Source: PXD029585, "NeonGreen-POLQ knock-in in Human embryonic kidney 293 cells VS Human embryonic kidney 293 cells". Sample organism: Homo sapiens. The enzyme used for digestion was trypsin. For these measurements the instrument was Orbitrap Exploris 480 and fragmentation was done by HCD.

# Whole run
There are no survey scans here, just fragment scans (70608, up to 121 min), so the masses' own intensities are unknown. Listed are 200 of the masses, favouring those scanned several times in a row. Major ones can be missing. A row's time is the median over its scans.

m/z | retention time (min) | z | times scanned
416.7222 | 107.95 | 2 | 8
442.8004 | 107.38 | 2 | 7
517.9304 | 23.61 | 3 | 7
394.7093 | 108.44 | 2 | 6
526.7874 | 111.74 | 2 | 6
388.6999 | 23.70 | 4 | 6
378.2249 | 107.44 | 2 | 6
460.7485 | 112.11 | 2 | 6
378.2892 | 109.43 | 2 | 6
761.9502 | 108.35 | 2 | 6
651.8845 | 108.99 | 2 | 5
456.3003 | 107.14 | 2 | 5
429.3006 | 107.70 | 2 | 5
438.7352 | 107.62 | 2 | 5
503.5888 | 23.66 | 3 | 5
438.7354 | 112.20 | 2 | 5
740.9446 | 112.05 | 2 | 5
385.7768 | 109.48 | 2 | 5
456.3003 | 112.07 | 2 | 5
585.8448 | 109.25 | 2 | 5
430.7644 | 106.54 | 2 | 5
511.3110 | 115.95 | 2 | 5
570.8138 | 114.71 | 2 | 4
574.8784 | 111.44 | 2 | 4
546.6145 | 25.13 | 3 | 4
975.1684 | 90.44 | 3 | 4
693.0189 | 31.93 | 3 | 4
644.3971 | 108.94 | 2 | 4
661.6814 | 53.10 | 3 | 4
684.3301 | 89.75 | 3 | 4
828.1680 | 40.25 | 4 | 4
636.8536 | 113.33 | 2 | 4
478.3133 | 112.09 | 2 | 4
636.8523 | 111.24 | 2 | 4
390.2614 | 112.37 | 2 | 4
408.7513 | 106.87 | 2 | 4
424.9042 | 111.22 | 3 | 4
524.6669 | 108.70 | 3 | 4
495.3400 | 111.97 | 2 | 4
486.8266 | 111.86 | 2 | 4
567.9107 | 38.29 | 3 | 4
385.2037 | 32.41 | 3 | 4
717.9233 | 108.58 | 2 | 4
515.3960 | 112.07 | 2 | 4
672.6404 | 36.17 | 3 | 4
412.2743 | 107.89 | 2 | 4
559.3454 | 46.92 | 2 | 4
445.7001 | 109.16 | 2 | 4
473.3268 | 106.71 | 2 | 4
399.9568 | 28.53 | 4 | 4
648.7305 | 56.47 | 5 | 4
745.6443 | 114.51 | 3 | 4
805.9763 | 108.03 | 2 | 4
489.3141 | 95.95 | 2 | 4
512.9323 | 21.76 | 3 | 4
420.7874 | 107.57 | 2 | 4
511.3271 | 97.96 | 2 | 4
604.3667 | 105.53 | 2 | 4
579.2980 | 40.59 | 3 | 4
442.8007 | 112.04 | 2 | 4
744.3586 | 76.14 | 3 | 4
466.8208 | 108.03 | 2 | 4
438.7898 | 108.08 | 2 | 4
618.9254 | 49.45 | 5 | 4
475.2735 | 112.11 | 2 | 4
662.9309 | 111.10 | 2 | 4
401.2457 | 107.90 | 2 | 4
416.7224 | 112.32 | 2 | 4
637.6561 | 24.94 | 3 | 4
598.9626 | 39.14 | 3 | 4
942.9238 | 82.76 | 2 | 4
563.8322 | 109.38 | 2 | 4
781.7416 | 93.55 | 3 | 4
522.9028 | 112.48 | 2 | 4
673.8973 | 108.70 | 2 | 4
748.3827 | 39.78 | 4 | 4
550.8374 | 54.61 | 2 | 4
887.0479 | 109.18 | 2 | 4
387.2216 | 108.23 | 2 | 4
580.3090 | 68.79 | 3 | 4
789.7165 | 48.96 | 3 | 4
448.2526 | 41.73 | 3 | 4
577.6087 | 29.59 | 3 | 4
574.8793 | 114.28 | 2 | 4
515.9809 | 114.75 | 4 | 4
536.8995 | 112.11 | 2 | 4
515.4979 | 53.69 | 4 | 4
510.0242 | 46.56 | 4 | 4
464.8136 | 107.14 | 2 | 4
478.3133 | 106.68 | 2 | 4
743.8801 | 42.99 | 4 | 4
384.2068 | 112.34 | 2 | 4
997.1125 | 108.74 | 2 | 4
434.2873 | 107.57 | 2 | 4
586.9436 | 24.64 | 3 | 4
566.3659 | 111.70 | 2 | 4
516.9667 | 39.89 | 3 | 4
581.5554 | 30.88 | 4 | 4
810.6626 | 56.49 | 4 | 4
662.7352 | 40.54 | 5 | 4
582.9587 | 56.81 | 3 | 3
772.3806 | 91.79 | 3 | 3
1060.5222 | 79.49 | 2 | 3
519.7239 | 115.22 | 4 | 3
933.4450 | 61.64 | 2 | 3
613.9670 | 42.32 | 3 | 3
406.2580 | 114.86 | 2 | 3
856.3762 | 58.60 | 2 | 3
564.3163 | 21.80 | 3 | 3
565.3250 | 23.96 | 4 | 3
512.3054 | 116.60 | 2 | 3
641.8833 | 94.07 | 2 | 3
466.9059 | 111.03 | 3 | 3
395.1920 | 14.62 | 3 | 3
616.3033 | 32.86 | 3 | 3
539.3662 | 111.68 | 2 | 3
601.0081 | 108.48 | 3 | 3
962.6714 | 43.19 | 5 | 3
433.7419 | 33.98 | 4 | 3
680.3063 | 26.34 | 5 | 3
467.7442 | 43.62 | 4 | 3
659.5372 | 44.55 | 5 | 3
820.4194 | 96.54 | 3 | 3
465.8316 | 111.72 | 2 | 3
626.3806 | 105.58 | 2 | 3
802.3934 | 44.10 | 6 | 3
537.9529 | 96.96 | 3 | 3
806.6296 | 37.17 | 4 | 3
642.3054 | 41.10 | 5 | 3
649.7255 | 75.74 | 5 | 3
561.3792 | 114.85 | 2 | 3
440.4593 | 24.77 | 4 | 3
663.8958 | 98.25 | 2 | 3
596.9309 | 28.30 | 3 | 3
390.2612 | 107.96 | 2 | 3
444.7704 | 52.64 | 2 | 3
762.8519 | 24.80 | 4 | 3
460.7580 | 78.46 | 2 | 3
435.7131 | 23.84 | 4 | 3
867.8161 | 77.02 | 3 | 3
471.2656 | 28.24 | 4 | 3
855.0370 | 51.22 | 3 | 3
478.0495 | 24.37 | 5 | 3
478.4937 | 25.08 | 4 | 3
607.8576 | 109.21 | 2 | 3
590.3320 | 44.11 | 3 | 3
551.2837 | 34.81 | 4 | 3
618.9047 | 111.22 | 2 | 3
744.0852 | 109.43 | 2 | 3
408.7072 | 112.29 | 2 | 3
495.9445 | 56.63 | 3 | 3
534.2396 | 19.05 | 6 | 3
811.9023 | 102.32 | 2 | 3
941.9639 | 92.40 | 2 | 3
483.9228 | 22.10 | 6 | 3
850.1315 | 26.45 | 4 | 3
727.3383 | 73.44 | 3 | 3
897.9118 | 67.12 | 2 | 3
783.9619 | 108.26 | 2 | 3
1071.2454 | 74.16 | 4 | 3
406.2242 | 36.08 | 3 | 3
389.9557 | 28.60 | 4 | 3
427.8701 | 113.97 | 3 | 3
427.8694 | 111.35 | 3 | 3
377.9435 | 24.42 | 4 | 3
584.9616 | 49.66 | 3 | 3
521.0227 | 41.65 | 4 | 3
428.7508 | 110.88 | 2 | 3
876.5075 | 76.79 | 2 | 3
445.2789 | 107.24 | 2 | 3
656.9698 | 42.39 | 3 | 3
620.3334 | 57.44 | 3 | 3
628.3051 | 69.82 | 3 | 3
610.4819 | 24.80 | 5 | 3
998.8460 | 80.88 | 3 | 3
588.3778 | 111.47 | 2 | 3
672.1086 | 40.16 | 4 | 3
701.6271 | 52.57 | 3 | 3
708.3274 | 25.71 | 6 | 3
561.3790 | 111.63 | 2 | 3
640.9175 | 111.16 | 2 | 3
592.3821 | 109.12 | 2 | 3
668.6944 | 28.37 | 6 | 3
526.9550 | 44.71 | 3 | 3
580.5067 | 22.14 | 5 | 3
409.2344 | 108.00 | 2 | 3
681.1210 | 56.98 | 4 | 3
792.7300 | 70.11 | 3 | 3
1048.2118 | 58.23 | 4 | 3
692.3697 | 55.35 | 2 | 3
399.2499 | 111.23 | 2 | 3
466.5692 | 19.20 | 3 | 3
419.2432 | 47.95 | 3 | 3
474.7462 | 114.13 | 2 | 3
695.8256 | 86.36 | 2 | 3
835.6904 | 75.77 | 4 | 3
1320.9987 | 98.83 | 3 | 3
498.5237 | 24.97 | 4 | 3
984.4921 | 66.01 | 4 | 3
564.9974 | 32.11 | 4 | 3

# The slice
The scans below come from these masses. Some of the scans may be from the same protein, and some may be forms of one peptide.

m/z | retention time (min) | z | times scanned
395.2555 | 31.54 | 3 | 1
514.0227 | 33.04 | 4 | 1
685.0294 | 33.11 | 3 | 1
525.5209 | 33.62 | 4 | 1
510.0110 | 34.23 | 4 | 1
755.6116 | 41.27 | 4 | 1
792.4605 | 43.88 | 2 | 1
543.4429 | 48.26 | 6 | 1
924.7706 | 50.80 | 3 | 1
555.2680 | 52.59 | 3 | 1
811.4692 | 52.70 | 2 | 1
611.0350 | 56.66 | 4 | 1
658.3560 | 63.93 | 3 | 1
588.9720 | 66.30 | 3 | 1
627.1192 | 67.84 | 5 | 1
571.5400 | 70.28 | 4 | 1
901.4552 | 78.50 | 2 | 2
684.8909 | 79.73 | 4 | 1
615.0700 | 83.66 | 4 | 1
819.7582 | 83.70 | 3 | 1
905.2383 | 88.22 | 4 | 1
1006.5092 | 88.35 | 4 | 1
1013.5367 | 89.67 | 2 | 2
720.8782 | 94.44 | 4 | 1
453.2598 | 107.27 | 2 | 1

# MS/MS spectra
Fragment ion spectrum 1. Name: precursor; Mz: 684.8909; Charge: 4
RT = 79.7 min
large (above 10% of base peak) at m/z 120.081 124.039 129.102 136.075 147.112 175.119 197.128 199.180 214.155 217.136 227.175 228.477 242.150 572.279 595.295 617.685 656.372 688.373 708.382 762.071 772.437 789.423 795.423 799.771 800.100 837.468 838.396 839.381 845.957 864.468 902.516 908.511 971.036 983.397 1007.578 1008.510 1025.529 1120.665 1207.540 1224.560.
Peptide: LLILDEVHLLHEDRGPVLESIVAR [0.90]
Source protein: Activating signal cointegrator 1 complex subunit 3 (ASCC3, Q8N3C0)
Fragment ions:
175.119  y(1)
199.180  a(2)
227.175  b(2)
656.372  y(12) 2+
762.071  y(20) 3+
789.423  y(14) 2+
799.771  y(21) 3+
800.100  y(21) 3+ isotope
837.468  y(22) 3+
845.957  y(15) 2+
902.516  y(16) 2+
971.036  y(17) 2+

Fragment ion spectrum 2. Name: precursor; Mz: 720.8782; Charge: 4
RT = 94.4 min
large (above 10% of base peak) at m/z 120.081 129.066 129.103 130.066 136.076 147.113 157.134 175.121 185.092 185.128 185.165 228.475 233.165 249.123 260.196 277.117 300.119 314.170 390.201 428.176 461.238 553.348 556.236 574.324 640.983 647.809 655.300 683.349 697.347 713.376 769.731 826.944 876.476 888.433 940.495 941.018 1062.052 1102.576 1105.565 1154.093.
Peptide: ALEFIPSDQQVINEMVRELDGHVLK [0.99]
Source protein: Isoform 2 of Pumilio homolog 1 (PUM1, Q14671-2)
Fragment ions:
120.081  immonium F
129.103  y(1)-H2O
147.113  y(1)
157.134  a(2)
185.092  internal PS
185.128  b(2)
249.123  internal EF-CO
260.196  y(2)
277.117  internal EF
300.119  internal PSD
314.170  b(3)
390.201  internal LEF
428.176  internal PSDQ
461.238  b(4)
553.348  y(5)
556.236  internal PSDQQ
574.324  b(5)
713.376  y(12) 2+
769.731  y(20) 3+
826.944  y(14) 2+
876.476  y(15) 2+
940.495  y(16) 2+
1062.052  y(18) 2+
1105.565  y(19) 2+
1154.093  y(20) 2+

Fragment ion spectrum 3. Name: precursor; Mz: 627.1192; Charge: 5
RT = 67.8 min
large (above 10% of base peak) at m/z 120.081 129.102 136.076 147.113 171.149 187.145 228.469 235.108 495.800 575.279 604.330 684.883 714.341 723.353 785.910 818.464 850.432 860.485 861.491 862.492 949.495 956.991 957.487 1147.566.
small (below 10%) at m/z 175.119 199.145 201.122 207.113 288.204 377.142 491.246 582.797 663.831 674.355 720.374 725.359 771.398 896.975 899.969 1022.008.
Peptide: VVGGFDVLTAMENVESDPKTDRPKEEIR [0.90]
Source protein: RING-type E3 ubiquitin-protein ligase PPIL2 (PPIL2, Q13356)
Fragment ions:
120.081  immonium F
171.149  a(2)
175.119  y(1)
199.145  b(2)
288.204  y(2)
575.279  b(6)
674.355  b(7)
684.883  y(11) 2+
785.910  y(13) 2+
850.432  y(14) 2+
899.969  y(15) 2+
956.991  y(16) 2+
957.487  y(16) 2+ isotope
Likely interfering peptide: SFTPHQQAHIPNSIMTILEASGK (4+), giving y(1) 147.113, b(2) 235.108, y(5) 491.246, y(6) 604.330, y(8) 818.464, b(10) 1147.566

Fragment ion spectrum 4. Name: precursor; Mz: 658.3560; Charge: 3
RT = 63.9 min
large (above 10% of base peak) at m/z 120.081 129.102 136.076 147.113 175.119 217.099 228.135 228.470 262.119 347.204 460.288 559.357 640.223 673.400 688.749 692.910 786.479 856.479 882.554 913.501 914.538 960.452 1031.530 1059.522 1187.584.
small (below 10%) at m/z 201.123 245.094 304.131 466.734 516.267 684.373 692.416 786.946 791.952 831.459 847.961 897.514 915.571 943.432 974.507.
Peptide: FNENLRDAVQLNVIATR [0.99]
Source protein: Fatty acyl-CoA reductase 1 (FAR1, Q8WVX9)
Fragment ions:
120.081  immonium F
175.119  y(1)
228.135  internal NL
245.094  b(2)-NH3
262.119  b(2)
347.204  y(3)
460.288  y(4)
559.357  y(5)
673.400  y(6)
786.479  y(7)
791.952  y(14) 2+
847.961  y(15)-NH3 2+
856.479  y(15) 2+
897.514  y(8)-NH3
913.501  y(16) 2+
914.538  y(8)
943.432  b(8)-NH3
960.452  b(8)
1031.530  a(9)
1059.522  b(9)
1187.584  b(10)

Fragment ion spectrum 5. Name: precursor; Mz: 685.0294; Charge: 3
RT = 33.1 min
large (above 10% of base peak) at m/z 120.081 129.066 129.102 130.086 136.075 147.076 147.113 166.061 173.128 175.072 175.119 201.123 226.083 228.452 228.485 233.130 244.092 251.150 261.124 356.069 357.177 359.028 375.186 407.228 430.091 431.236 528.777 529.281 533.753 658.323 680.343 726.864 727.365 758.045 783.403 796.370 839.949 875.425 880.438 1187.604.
Peptide: SSSLLIHQAVHTDEKPYK [0.99]
Source protein: Zinc finger protein 239 (ZNF239, Q16600)
Fragment ions:
129.102  y(1)-H2O
130.086  y(1)-NH3
136.075  immonium Y
147.076  a(2)
147.113  y(1)
175.072  b(2)
244.092  b(3)-H2O
357.177  b(4)-H2O
375.186  b(4)
407.228  y(3)
726.864  y(12) 2+
727.365  y(12) 2+ isotope
783.403  y(13) 2+
839.949  y(14) 2+
880.438  y(7)
1187.604  y(10)

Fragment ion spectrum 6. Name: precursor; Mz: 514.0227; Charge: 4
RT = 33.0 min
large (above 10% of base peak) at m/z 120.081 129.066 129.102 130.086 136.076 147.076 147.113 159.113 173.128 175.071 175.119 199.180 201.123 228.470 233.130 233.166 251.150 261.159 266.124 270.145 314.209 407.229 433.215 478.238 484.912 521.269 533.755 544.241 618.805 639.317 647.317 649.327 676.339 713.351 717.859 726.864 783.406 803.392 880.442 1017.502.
Same neutral mass as scan 5, at another charge and at about the same time. Shared peaks include that scan's b(2), y(1), y(3), y(7), y(12) 2+ and y(13) 2+.
Peptide: SSSLLIHQAVHTDEKPYK [0.90]
Source protein: Zinc finger protein 239 (ZNF239, Q16600)
Fragment ions:
129.102  y(1)-H2O
130.086  y(1)-NH3
136.076  immonium Y
147.076  a(2)
147.113  y(1)
175.071  b(2)
314.209  internal SLL
407.229  y(3)
484.912  y(12) 3+
649.327  y(11)-H2O 2+
717.859  y(12)-H2O 2+
726.864  y(12) 2+
783.406  y(13) 2+
880.442  y(7)
1017.502  y(8)

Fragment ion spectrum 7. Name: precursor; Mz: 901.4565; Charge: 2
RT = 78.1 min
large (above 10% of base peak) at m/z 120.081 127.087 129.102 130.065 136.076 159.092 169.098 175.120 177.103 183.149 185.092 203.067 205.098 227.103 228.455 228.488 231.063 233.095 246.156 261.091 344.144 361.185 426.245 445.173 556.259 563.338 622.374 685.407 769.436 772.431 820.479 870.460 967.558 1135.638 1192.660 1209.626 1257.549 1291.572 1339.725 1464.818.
Peptide: METTFGPAFSAVTTITK [0.90]
Source protein: E3 ubiquitin-protein ligase TRAF7 (TRAF7, Q6Q0C0)
Fragment ions:
120.081  immonium F
129.102  y(1)-H2O
233.095  a(2)
261.091  b(2)
445.173  b(4)-H2O
563.338  y(5)
820.479  y(8)
1135.638  y(11)
1192.660  y(12)
1339.725  y(13)

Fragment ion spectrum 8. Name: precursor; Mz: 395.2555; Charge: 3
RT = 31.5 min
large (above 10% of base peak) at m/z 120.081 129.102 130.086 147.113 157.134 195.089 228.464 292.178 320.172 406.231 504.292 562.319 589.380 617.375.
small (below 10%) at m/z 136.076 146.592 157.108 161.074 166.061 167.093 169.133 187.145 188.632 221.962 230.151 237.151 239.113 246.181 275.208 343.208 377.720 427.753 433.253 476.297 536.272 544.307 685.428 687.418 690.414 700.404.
Peptide: ALALKEALARK [0.35]; KIRDILAQVK [0.20]
More than one sequence is compatible with the scan.
Source protein: Chromosome-associated kinesin KIF4A (KIF4A, O95239), if the peptide is right
Fragment ions, assuming the first:
129.102  y(1)-H2O
130.086  y(1)-NH3
147.113  y(1)
157.134  a(2)
687.418  y(6)

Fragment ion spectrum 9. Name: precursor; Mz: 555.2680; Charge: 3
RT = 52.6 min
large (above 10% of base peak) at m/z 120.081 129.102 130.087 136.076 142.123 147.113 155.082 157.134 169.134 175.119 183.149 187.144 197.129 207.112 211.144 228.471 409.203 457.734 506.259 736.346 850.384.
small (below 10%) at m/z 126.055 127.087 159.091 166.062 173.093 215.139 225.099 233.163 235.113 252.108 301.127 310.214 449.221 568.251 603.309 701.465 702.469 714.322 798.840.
Peptide: LTALDYHNPAGFNCK [0.90]
Source protein: RNA transcription, translation and transport factor protein (RTRAF, Q9Y224)
Fragment ions:
120.081  immonium F
129.102  y(1)-H2O
130.087  y(1)-NH3
136.076  immonium Y
147.113  y(1)
155.082  internal TA-H2O
173.093  internal TA
187.144  a(2)
197.129  b(2)-H2O
215.139  b(2)
252.108  internal HN
301.127  internal YH
568.251  y(5)
736.346  y(7)
850.384  y(8)

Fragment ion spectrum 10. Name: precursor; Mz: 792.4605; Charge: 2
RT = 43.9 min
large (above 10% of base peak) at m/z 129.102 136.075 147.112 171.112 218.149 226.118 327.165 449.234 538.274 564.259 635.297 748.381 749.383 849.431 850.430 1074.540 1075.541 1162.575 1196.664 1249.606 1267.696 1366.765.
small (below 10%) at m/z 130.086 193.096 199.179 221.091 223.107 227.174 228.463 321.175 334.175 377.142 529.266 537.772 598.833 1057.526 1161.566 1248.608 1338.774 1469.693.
Peptide: ILVQERLTQDAVAK [0.90]
Source protein: RNA transcription, translation and transport factor protein (RTRAF, Q9Y224)
Fragment ions:
129.102  y(1)-H2O
130.086  y(1)-NH3
147.112  y(1)
199.179  a(2)
218.149  y(2)
227.174  b(2)
598.833  b(10) 2+
1196.664  b(10)
1267.696  b(11)
1338.774  a(12)
1366.765  b(12)
Likely interfering peptide: IGYSSPQTLADQSSK (2+), giving b(2) 171.112, y(3) 321.175, b(3) 334.175, y(4) 449.234, y(5) 564.259, y(6) 635.297, y(7) 748.381, y(8) 849.431, y(10) 1074.540, y(11) 1161.566, y(12) 1248.608

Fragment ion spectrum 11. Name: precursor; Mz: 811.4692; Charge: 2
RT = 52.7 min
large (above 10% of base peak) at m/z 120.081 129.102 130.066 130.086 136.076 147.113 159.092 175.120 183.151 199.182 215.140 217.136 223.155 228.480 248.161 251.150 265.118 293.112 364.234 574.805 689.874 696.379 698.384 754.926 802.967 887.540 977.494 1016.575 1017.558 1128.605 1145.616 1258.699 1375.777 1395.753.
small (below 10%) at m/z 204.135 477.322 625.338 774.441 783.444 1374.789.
Peptide: LLHIEELRELQTK [0.99]
Source protein: RNA transcription, translation and transport factor protein (RTRAF, Q9Y224)
Fragment ions:
129.102  y(1)-H2O
130.086  y(1)-NH3
147.113  y(1)
199.182  a(2)
223.155  internal LH-CO
248.161  y(2)
251.150  internal LH
364.234  b(3)
477.322  b(4)
689.874  y(11)-NH3 2+
698.384  y(11) 2+
754.926  y(12) 2+
774.441  y(6)
887.540  y(7)
1016.575  y(8)
1145.616  y(9)
1258.699  y(10)
1395.753  y(11)

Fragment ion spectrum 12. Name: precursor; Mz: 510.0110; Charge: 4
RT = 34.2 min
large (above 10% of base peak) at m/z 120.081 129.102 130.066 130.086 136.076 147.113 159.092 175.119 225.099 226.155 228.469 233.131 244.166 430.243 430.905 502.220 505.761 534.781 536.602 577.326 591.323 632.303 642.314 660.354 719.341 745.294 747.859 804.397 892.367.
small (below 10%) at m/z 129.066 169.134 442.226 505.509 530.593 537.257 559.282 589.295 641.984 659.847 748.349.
Peptide: IEDRGNLRNIHSSDWPK [0.99]
Source protein: RNA transcription, translation and transport factor protein (RTRAF, Q9Y224)
Fragment ions:
129.102  y(1)-H2O
130.086  y(1)-NH3
147.113  y(1)
159.092  immonium W
226.155  y(2)-H2O
244.166  y(2)
430.243  y(3)
505.509  parent-H2O 4+
505.761  parent-H2O 4+ isotope
534.781  b(9) 2+
536.602  b(14) 3+
591.323  b(10) 2+
632.303  y(5)
641.984  y(16) 3+
642.314  y(16) 3+ isotope
659.847  b(11) 2+
660.354  b(11) 2+ isotope
719.341  y(6)
804.397  b(14) 2+

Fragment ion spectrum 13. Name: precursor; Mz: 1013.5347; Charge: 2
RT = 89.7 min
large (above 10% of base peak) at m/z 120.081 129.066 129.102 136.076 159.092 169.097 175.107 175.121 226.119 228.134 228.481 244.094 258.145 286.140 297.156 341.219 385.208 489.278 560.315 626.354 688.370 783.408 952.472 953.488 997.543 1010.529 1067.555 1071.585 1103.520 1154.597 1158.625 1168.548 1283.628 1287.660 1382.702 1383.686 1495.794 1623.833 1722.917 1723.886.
Peptide: SLSPQLLQQM[Oxidation]PSKPEGAAK [0.60]; SKSVSSGDLRPMGIALGGHR as its M+1 isotope [0.10]
More than one sequence is compatible with the scan.
Source protein: SH3 and multiple ankyrin repeat domains protein 2 (SHANK2, Q9UPX8), if the peptide is right
Fragment ions, assuming the first:
129.102  y(1)-H2O
385.208  b(4)
626.354  b(6)
1287.660  y(12)
1382.702  y(13)-H2O
1383.686  y(13)-NH3
1495.794  y(14)-H2O
1623.833  y(15)-H2O

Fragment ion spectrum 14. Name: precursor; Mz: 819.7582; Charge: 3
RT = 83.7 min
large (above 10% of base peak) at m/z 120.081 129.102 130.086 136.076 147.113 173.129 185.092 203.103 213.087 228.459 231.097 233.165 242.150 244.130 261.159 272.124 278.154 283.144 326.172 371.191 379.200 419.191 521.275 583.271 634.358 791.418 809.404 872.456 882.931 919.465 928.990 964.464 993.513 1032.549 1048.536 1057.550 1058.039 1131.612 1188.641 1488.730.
Peptide: ETLQELYKEFKGDEILAATMK [0.99]
Source protein: RING-type E3 ubiquitin-protein ligase PPIL2 (PPIL2, Q13356)
Fragment ions:
120.081  immonium F
129.102  y(1)-H2O
130.086  y(1)-NH3
136.076  immonium Y
147.113  y(1)
203.103  a(2)
213.087  b(2)-H2O
231.097  b(2)
242.150  internal LQ
244.130  internal AAT
278.154  y(2)
326.172  b(3)-H2O
371.191  internal LQE
379.200  y(3)
521.275  y(5)
583.271  b(5)-H2O
634.358  y(6)
872.456  y(15) 2+
928.990  y(16) 2+
993.513  y(17) 2+
1048.536  y(10)
1057.550  y(18) 2+
Likely interfering peptide: DGVFLYFEDNAGVIVNNKGEMK (3+), giving b(3) 272.124, b(4) 419.191, y(8) 919.465, y(9) 1032.549, y(10) 1131.612, y(11) 1188.641

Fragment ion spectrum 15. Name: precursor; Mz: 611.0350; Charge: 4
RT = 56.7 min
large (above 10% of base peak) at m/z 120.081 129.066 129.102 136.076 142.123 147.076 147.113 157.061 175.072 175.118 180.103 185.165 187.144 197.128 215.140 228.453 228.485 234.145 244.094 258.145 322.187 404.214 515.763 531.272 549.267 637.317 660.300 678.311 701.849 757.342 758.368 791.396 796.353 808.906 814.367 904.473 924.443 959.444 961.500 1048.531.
Peptide: LTALDYHNPAGFNCKDETEFR [0.90]
Source protein: RNA transcription, translation and transport factor protein (RTRAF, Q9Y224)
Fragment ions:
120.081  immonium F
136.076  immonium Y
175.118  y(1)
187.144  a(2)
197.128  b(2)-H2O
215.140  b(2)
322.187  y(2)
549.267  b(15) 3+
757.342  y(13) 2+
796.353  y(6)
814.367  y(14) 2+
924.443  y(7)
Likely interfering peptide: SSSGLLEWESK (2+), giving y(1) 147.113, b(2) 175.072, y(2) 234.145, y(5) 678.311, y(6) 791.396, y(8) 961.500, y(9) 1048.531

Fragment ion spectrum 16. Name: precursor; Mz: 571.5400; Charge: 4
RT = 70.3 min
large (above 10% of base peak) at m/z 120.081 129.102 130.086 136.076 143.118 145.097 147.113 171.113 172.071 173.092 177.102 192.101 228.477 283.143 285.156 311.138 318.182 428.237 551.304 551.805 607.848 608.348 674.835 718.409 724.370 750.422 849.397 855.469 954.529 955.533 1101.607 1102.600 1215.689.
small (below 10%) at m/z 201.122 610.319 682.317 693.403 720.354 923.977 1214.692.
Peptide: TAYTSAQLVELEKEFHFNR [0.90]
Source protein: Homeobox protein Hox-B3 (HOXB3, P14651) (or a close relative)
Fragment ions:
120.081  immonium F
136.076  immonium Y
145.097  a(2)
173.092  b(2)
610.319  y(9) 2+
674.835  y(10) 2+
720.354  y(5)
724.370  y(11) 2+
849.397  y(6)
923.977  y(15) 2+
Likely interfering peptide: AVFYNSVNGIIFVHDLTNKK (4+), giving y(1) 147.113, b(2) 171.113, b(3) 318.182, b(6) 682.317, y(6) 718.409, y(7) 855.469, y(8) 954.529, y(9) 1101.607, y(10) 1214.692

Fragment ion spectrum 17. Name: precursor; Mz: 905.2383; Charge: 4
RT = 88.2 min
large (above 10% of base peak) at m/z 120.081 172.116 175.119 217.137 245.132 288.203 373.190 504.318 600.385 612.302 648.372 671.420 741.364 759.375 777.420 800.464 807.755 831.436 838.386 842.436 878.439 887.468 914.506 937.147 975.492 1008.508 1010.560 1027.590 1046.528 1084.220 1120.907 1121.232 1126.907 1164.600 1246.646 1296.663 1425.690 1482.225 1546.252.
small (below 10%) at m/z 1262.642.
Peptide: ANQTKEGLPVALDKHILGFDTGDAVLNEAAQILR [0.90]
Source protein: RNA transcription, translation and transport factor protein (RTRAF, Q9Y224)
Fragment ions:
120.081  immonium F
175.119  y(1)
288.203  y(2)
600.385  y(5)
671.420  y(6)
800.464  y(7)
807.755  b(23) 3+
831.436  b(24) 3+
842.436  b(8)
914.506  y(8)
1010.560  y(9)-NH3
1027.590  y(9)
1246.646  b(24) 2+

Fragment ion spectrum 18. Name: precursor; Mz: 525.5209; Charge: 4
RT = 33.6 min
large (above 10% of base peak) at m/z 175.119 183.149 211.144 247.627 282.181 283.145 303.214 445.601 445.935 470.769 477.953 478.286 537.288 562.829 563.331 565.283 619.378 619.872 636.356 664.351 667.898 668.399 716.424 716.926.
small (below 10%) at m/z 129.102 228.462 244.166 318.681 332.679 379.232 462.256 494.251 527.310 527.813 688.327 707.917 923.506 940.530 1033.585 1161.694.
Peptide: unidentified

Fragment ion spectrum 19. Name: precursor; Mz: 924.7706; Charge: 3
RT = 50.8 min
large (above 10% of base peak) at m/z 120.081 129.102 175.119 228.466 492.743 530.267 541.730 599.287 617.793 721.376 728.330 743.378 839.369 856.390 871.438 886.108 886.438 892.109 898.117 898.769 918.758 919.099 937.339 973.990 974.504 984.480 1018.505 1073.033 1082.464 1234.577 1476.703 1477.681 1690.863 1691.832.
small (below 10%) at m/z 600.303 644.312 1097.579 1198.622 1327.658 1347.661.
Peptide: APQTFKM[Oxidation]DDLLAEM[Oxidation]QQIEQSNFR [0.50]; APQTFKM[Oxidation]DDLALEM[Oxidation]QQIEQSNFR [0.10]
Two adjacent residues could be the other way round.
Source protein: Peroxisomal targeting signal 1 receptor (PEX5, P50542), if the peptide is right
Fragment ions, assuming the first:
120.081  immonium F
175.119  y(1)
918.758  parent-H2O 3+
919.099  parent-NH3 3+
1347.661  b(12)
1476.703  b(13)

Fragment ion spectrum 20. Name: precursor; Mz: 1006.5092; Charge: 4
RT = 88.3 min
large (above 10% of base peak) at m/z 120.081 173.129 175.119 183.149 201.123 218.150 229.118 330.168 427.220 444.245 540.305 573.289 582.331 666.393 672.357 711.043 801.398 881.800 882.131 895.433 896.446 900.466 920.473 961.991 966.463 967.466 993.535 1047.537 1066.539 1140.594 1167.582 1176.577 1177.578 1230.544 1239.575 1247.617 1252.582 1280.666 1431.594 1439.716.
Peptide: DLLTDEPFSRQDIITLQDPTNLDKFNVSNFYHVK [0.60]
Source protein: RING-type E3 ubiquitin-protein ligase PPIL2 (PPIL2, Q13356), if the peptide is right
Fragment ions:
120.081  immonium F
201.123  a(2)
229.118  b(2)
920.473  b(16)-H2O 2+
961.991  y(16) 2+
993.535  y(8)
Likely interfering peptide: SLEPLPSSGPDFGGLGEEAEFVEVEPEAK (3+), giving y(2) 218.150, b(3) 330.168, b(4) 427.220, y(4) 444.245, b(5) 540.305, y(5) 573.289, y(6) 672.357, y(7) 801.398, y(8) 900.466, y(9) 1047.537, y(10) 1176.577, y(11) 1247.617

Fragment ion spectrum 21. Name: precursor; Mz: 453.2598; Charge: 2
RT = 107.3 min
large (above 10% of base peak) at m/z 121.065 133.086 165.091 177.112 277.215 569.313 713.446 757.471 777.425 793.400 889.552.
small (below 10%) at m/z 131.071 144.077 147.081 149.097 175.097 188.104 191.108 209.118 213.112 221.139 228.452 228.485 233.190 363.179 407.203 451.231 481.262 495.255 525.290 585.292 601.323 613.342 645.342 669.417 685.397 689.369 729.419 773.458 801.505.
Peptide: none found

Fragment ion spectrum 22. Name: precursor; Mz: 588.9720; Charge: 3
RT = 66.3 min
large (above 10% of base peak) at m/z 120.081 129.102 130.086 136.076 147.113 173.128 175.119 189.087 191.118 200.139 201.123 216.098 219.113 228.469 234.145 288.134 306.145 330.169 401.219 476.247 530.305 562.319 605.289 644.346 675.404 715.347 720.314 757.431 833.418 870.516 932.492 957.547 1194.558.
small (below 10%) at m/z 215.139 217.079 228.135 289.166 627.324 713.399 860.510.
Peptide: SLELKFDVLDENQSK [0.99]
Source protein: E3 ubiquitin-protein ligase TRAF7 (TRAF7, Q6Q0C0)
Fragment ions:
120.081  immonium F
129.102  y(1)-H2O
130.086  y(1)-NH3
147.113  y(1)
173.128  a(2)
201.123  b(2)
234.145  y(2)
330.169  b(3)
476.247  y(4)
605.289  y(5)
720.314  y(6)
1194.558  y(10)
Likely interfering peptide: AFSLLNQLNR (2+), giving y(1) 175.119, b(2) 219.113, b(3) 306.145, y(4) 530.305, y(5) 644.346, y(6) 757.431, y(7) 870.516, y(8) 957.547

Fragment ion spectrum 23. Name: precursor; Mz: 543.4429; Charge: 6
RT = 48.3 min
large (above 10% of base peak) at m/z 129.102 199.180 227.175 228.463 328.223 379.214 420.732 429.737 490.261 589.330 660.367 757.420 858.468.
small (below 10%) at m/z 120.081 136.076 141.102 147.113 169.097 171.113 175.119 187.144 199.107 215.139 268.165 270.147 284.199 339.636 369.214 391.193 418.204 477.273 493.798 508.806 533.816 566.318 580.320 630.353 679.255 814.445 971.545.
Peptide: unknown
Part of the spectrum fits: LITPAVVSER (2+), giving y(1) 175.119, b(2) 227.175, b(3) 328.223, y(3) 391.193, y(4) 490.261, y(5) 589.330, y(6) 660.367, y(7) 757.420, y(8) 858.468, y(9) 971.545

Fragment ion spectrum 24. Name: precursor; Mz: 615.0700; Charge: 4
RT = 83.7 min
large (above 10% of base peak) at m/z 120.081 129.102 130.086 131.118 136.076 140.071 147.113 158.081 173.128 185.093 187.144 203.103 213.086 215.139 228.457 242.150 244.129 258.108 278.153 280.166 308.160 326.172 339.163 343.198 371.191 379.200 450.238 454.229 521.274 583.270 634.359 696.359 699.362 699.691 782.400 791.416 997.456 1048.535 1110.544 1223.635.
The same neutral mass as scan 14, at another charge and at about the same time. Recurring here: that scan's y(1), y(2), y(3), y(5), y(6) and y(10).
Peptide: ETLQELYKEFKGDEILAATMK [0.90]
Source protein: RING-type E3 ubiquitin-protein ligase PPIL2 (PPIL2, Q13356)
Fragment ions:
120.081  immonium F
129.102  y(1)-H2O
130.086  y(1)-NH3
136.076  immonium Y
147.113  y(1)
187.144  internal TL-CO
203.103  a(2)
213.086  b(2)-H2O
215.139  internal TL
242.150  internal LQ
244.129  internal AAT
258.108  internal QE
278.153  y(2)
326.172  b(3)-H2O
343.198  internal TLQ
371.191  internal LQE
379.200  y(3)
450.238  y(4)
454.229  b(4)-H2O
521.274  y(5)
583.270  b(5)-H2O
634.359  y(6)
696.359  b(6)-H2O
1048.535  y(10)

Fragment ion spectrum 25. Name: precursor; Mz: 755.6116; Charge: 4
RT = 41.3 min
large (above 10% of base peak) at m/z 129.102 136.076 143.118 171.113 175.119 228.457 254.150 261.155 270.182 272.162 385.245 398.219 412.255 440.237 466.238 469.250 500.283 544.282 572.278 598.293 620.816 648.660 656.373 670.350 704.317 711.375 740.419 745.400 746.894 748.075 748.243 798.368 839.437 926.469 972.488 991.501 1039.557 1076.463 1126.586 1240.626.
Peptide: RGDGSVPEYDPSSDRHGPATGPQGVPEVR [0.90]
Source protein: Membrane-associated guanylate kinase, WW and PDZ domain-containing protein 1 (MAGI1, Q96QZ7)
Fragment ions:
136.076  immonium Y
175.119  y(1)
254.150  internal GVP
500.283  y(4)
544.282  a(6)
572.278  b(6)
648.660  y(19) 3+
656.373  y(6)
798.368  b(8)
972.488  y(19) 2+
1039.557  y(10)
1076.463  b(10)
Likely interfering peptide: VAVNSLSQLEAHNK (2+), giving b(2) 171.113, y(2) 261.155, b(3) 270.182, y(4) 469.250, y(5) 598.293, y(6) 711.375, y(7) 839.437, y(8) 926.469, y(10) 1126.586, y(11) 1240.626

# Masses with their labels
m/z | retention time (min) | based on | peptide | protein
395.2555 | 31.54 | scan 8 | ALALKEALARK (only a guess) | KIF4A, if the peptide is right
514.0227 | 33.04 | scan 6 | SSSLLIHQAVHTDEKPYK | ZNF239
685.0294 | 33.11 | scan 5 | SSSLLIHQAVHTDEKPYK | ZNF239
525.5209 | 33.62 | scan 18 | no label | -
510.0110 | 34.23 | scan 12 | IEDRGNLRNIHSSDWPK | RTRAF
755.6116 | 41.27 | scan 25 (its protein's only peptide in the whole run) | RGDGSVPEYDPSSDRHGPATGPQGVPEVR | MAGI1 (rests on one peptide)
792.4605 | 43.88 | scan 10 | ILVQERLTQDAVAK | RTRAF
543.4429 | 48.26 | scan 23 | no label | -
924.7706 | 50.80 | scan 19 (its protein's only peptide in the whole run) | APQTFKM[Oxidation]DDLLAEM[Oxidation]QQIEQSNFR (only a guess) | PEX5, if the peptide is right (rests on one peptide)
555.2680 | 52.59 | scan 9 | LTALDYHNPAGFNCK | RTRAF
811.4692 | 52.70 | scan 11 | LLHIEELRELQTK | RTRAF
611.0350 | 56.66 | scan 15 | LTALDYHNPAGFNCKDETEFR | RTRAF
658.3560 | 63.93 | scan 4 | FNENLRDAVQLNVIATR | FAR1
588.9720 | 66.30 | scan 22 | SLELKFDVLDENQSK | TRAF7
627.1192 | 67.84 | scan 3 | VVGGFDVLTAMENVESDPKTDRPKEEIR | PPIL2
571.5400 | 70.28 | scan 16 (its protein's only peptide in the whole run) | TAYTSAQLVELEKEFHFNR | HOXB3 (or a close relative) (rests on one peptide)
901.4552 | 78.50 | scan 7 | METTFGPAFSAVTTITK | TRAF7
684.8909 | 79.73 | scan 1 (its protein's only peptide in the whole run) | LLILDEVHLLHEDRGPVLESIVAR | ASCC3 (rests on one peptide)
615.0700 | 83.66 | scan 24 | ETLQELYKEFKGDEILAATMK | PPIL2
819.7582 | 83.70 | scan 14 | ETLQELYKEFKGDEILAATMK | PPIL2
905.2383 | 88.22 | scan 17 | ANQTKEGLPVALDKHILGFDTGDAVLNEAAQILR | RTRAF
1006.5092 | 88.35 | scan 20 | DLLTDEPFSRQDIITLQDPTNLDKFNVSNFYHVK (uncertain) | PPIL2, if the peptide is right
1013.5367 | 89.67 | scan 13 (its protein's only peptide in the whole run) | SLSPQLLQQM[Oxidation]PSKPEGAAK (uncertain) | SHANK2, if the peptide is right (rests on one peptide)
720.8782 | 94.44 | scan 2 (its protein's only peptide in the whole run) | ALEFIPSDQQVINEMVRELDGHVLK | PUM1 (rests on one peptide)
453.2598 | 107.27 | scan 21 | no label | -

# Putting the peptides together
- Scans 3, 14 and 24: 2 peptides of RING-type E3 ubiquitin-protein ligase PPIL2 (PPIL2, Q13356). These scans cover residues 206-226 and 400-427 of its 520 residues. Scan 20 may belong here too.
- Scans 7 and 22: 2 peptides of E3 ubiquitin-protein ligase TRAF7 (TRAF7, Q6Q0C0). These scans cover residues 30-46 and 332-346 of its 670 residues.
- Scans 9, 10, 11, 12, 15 and 17: 6 peptides of RNA transcription, translation and transport factor protein (RTRAF, Q9Y224). These scans cover residues 6-26, 42-58 and 158-218 of its 244 residues.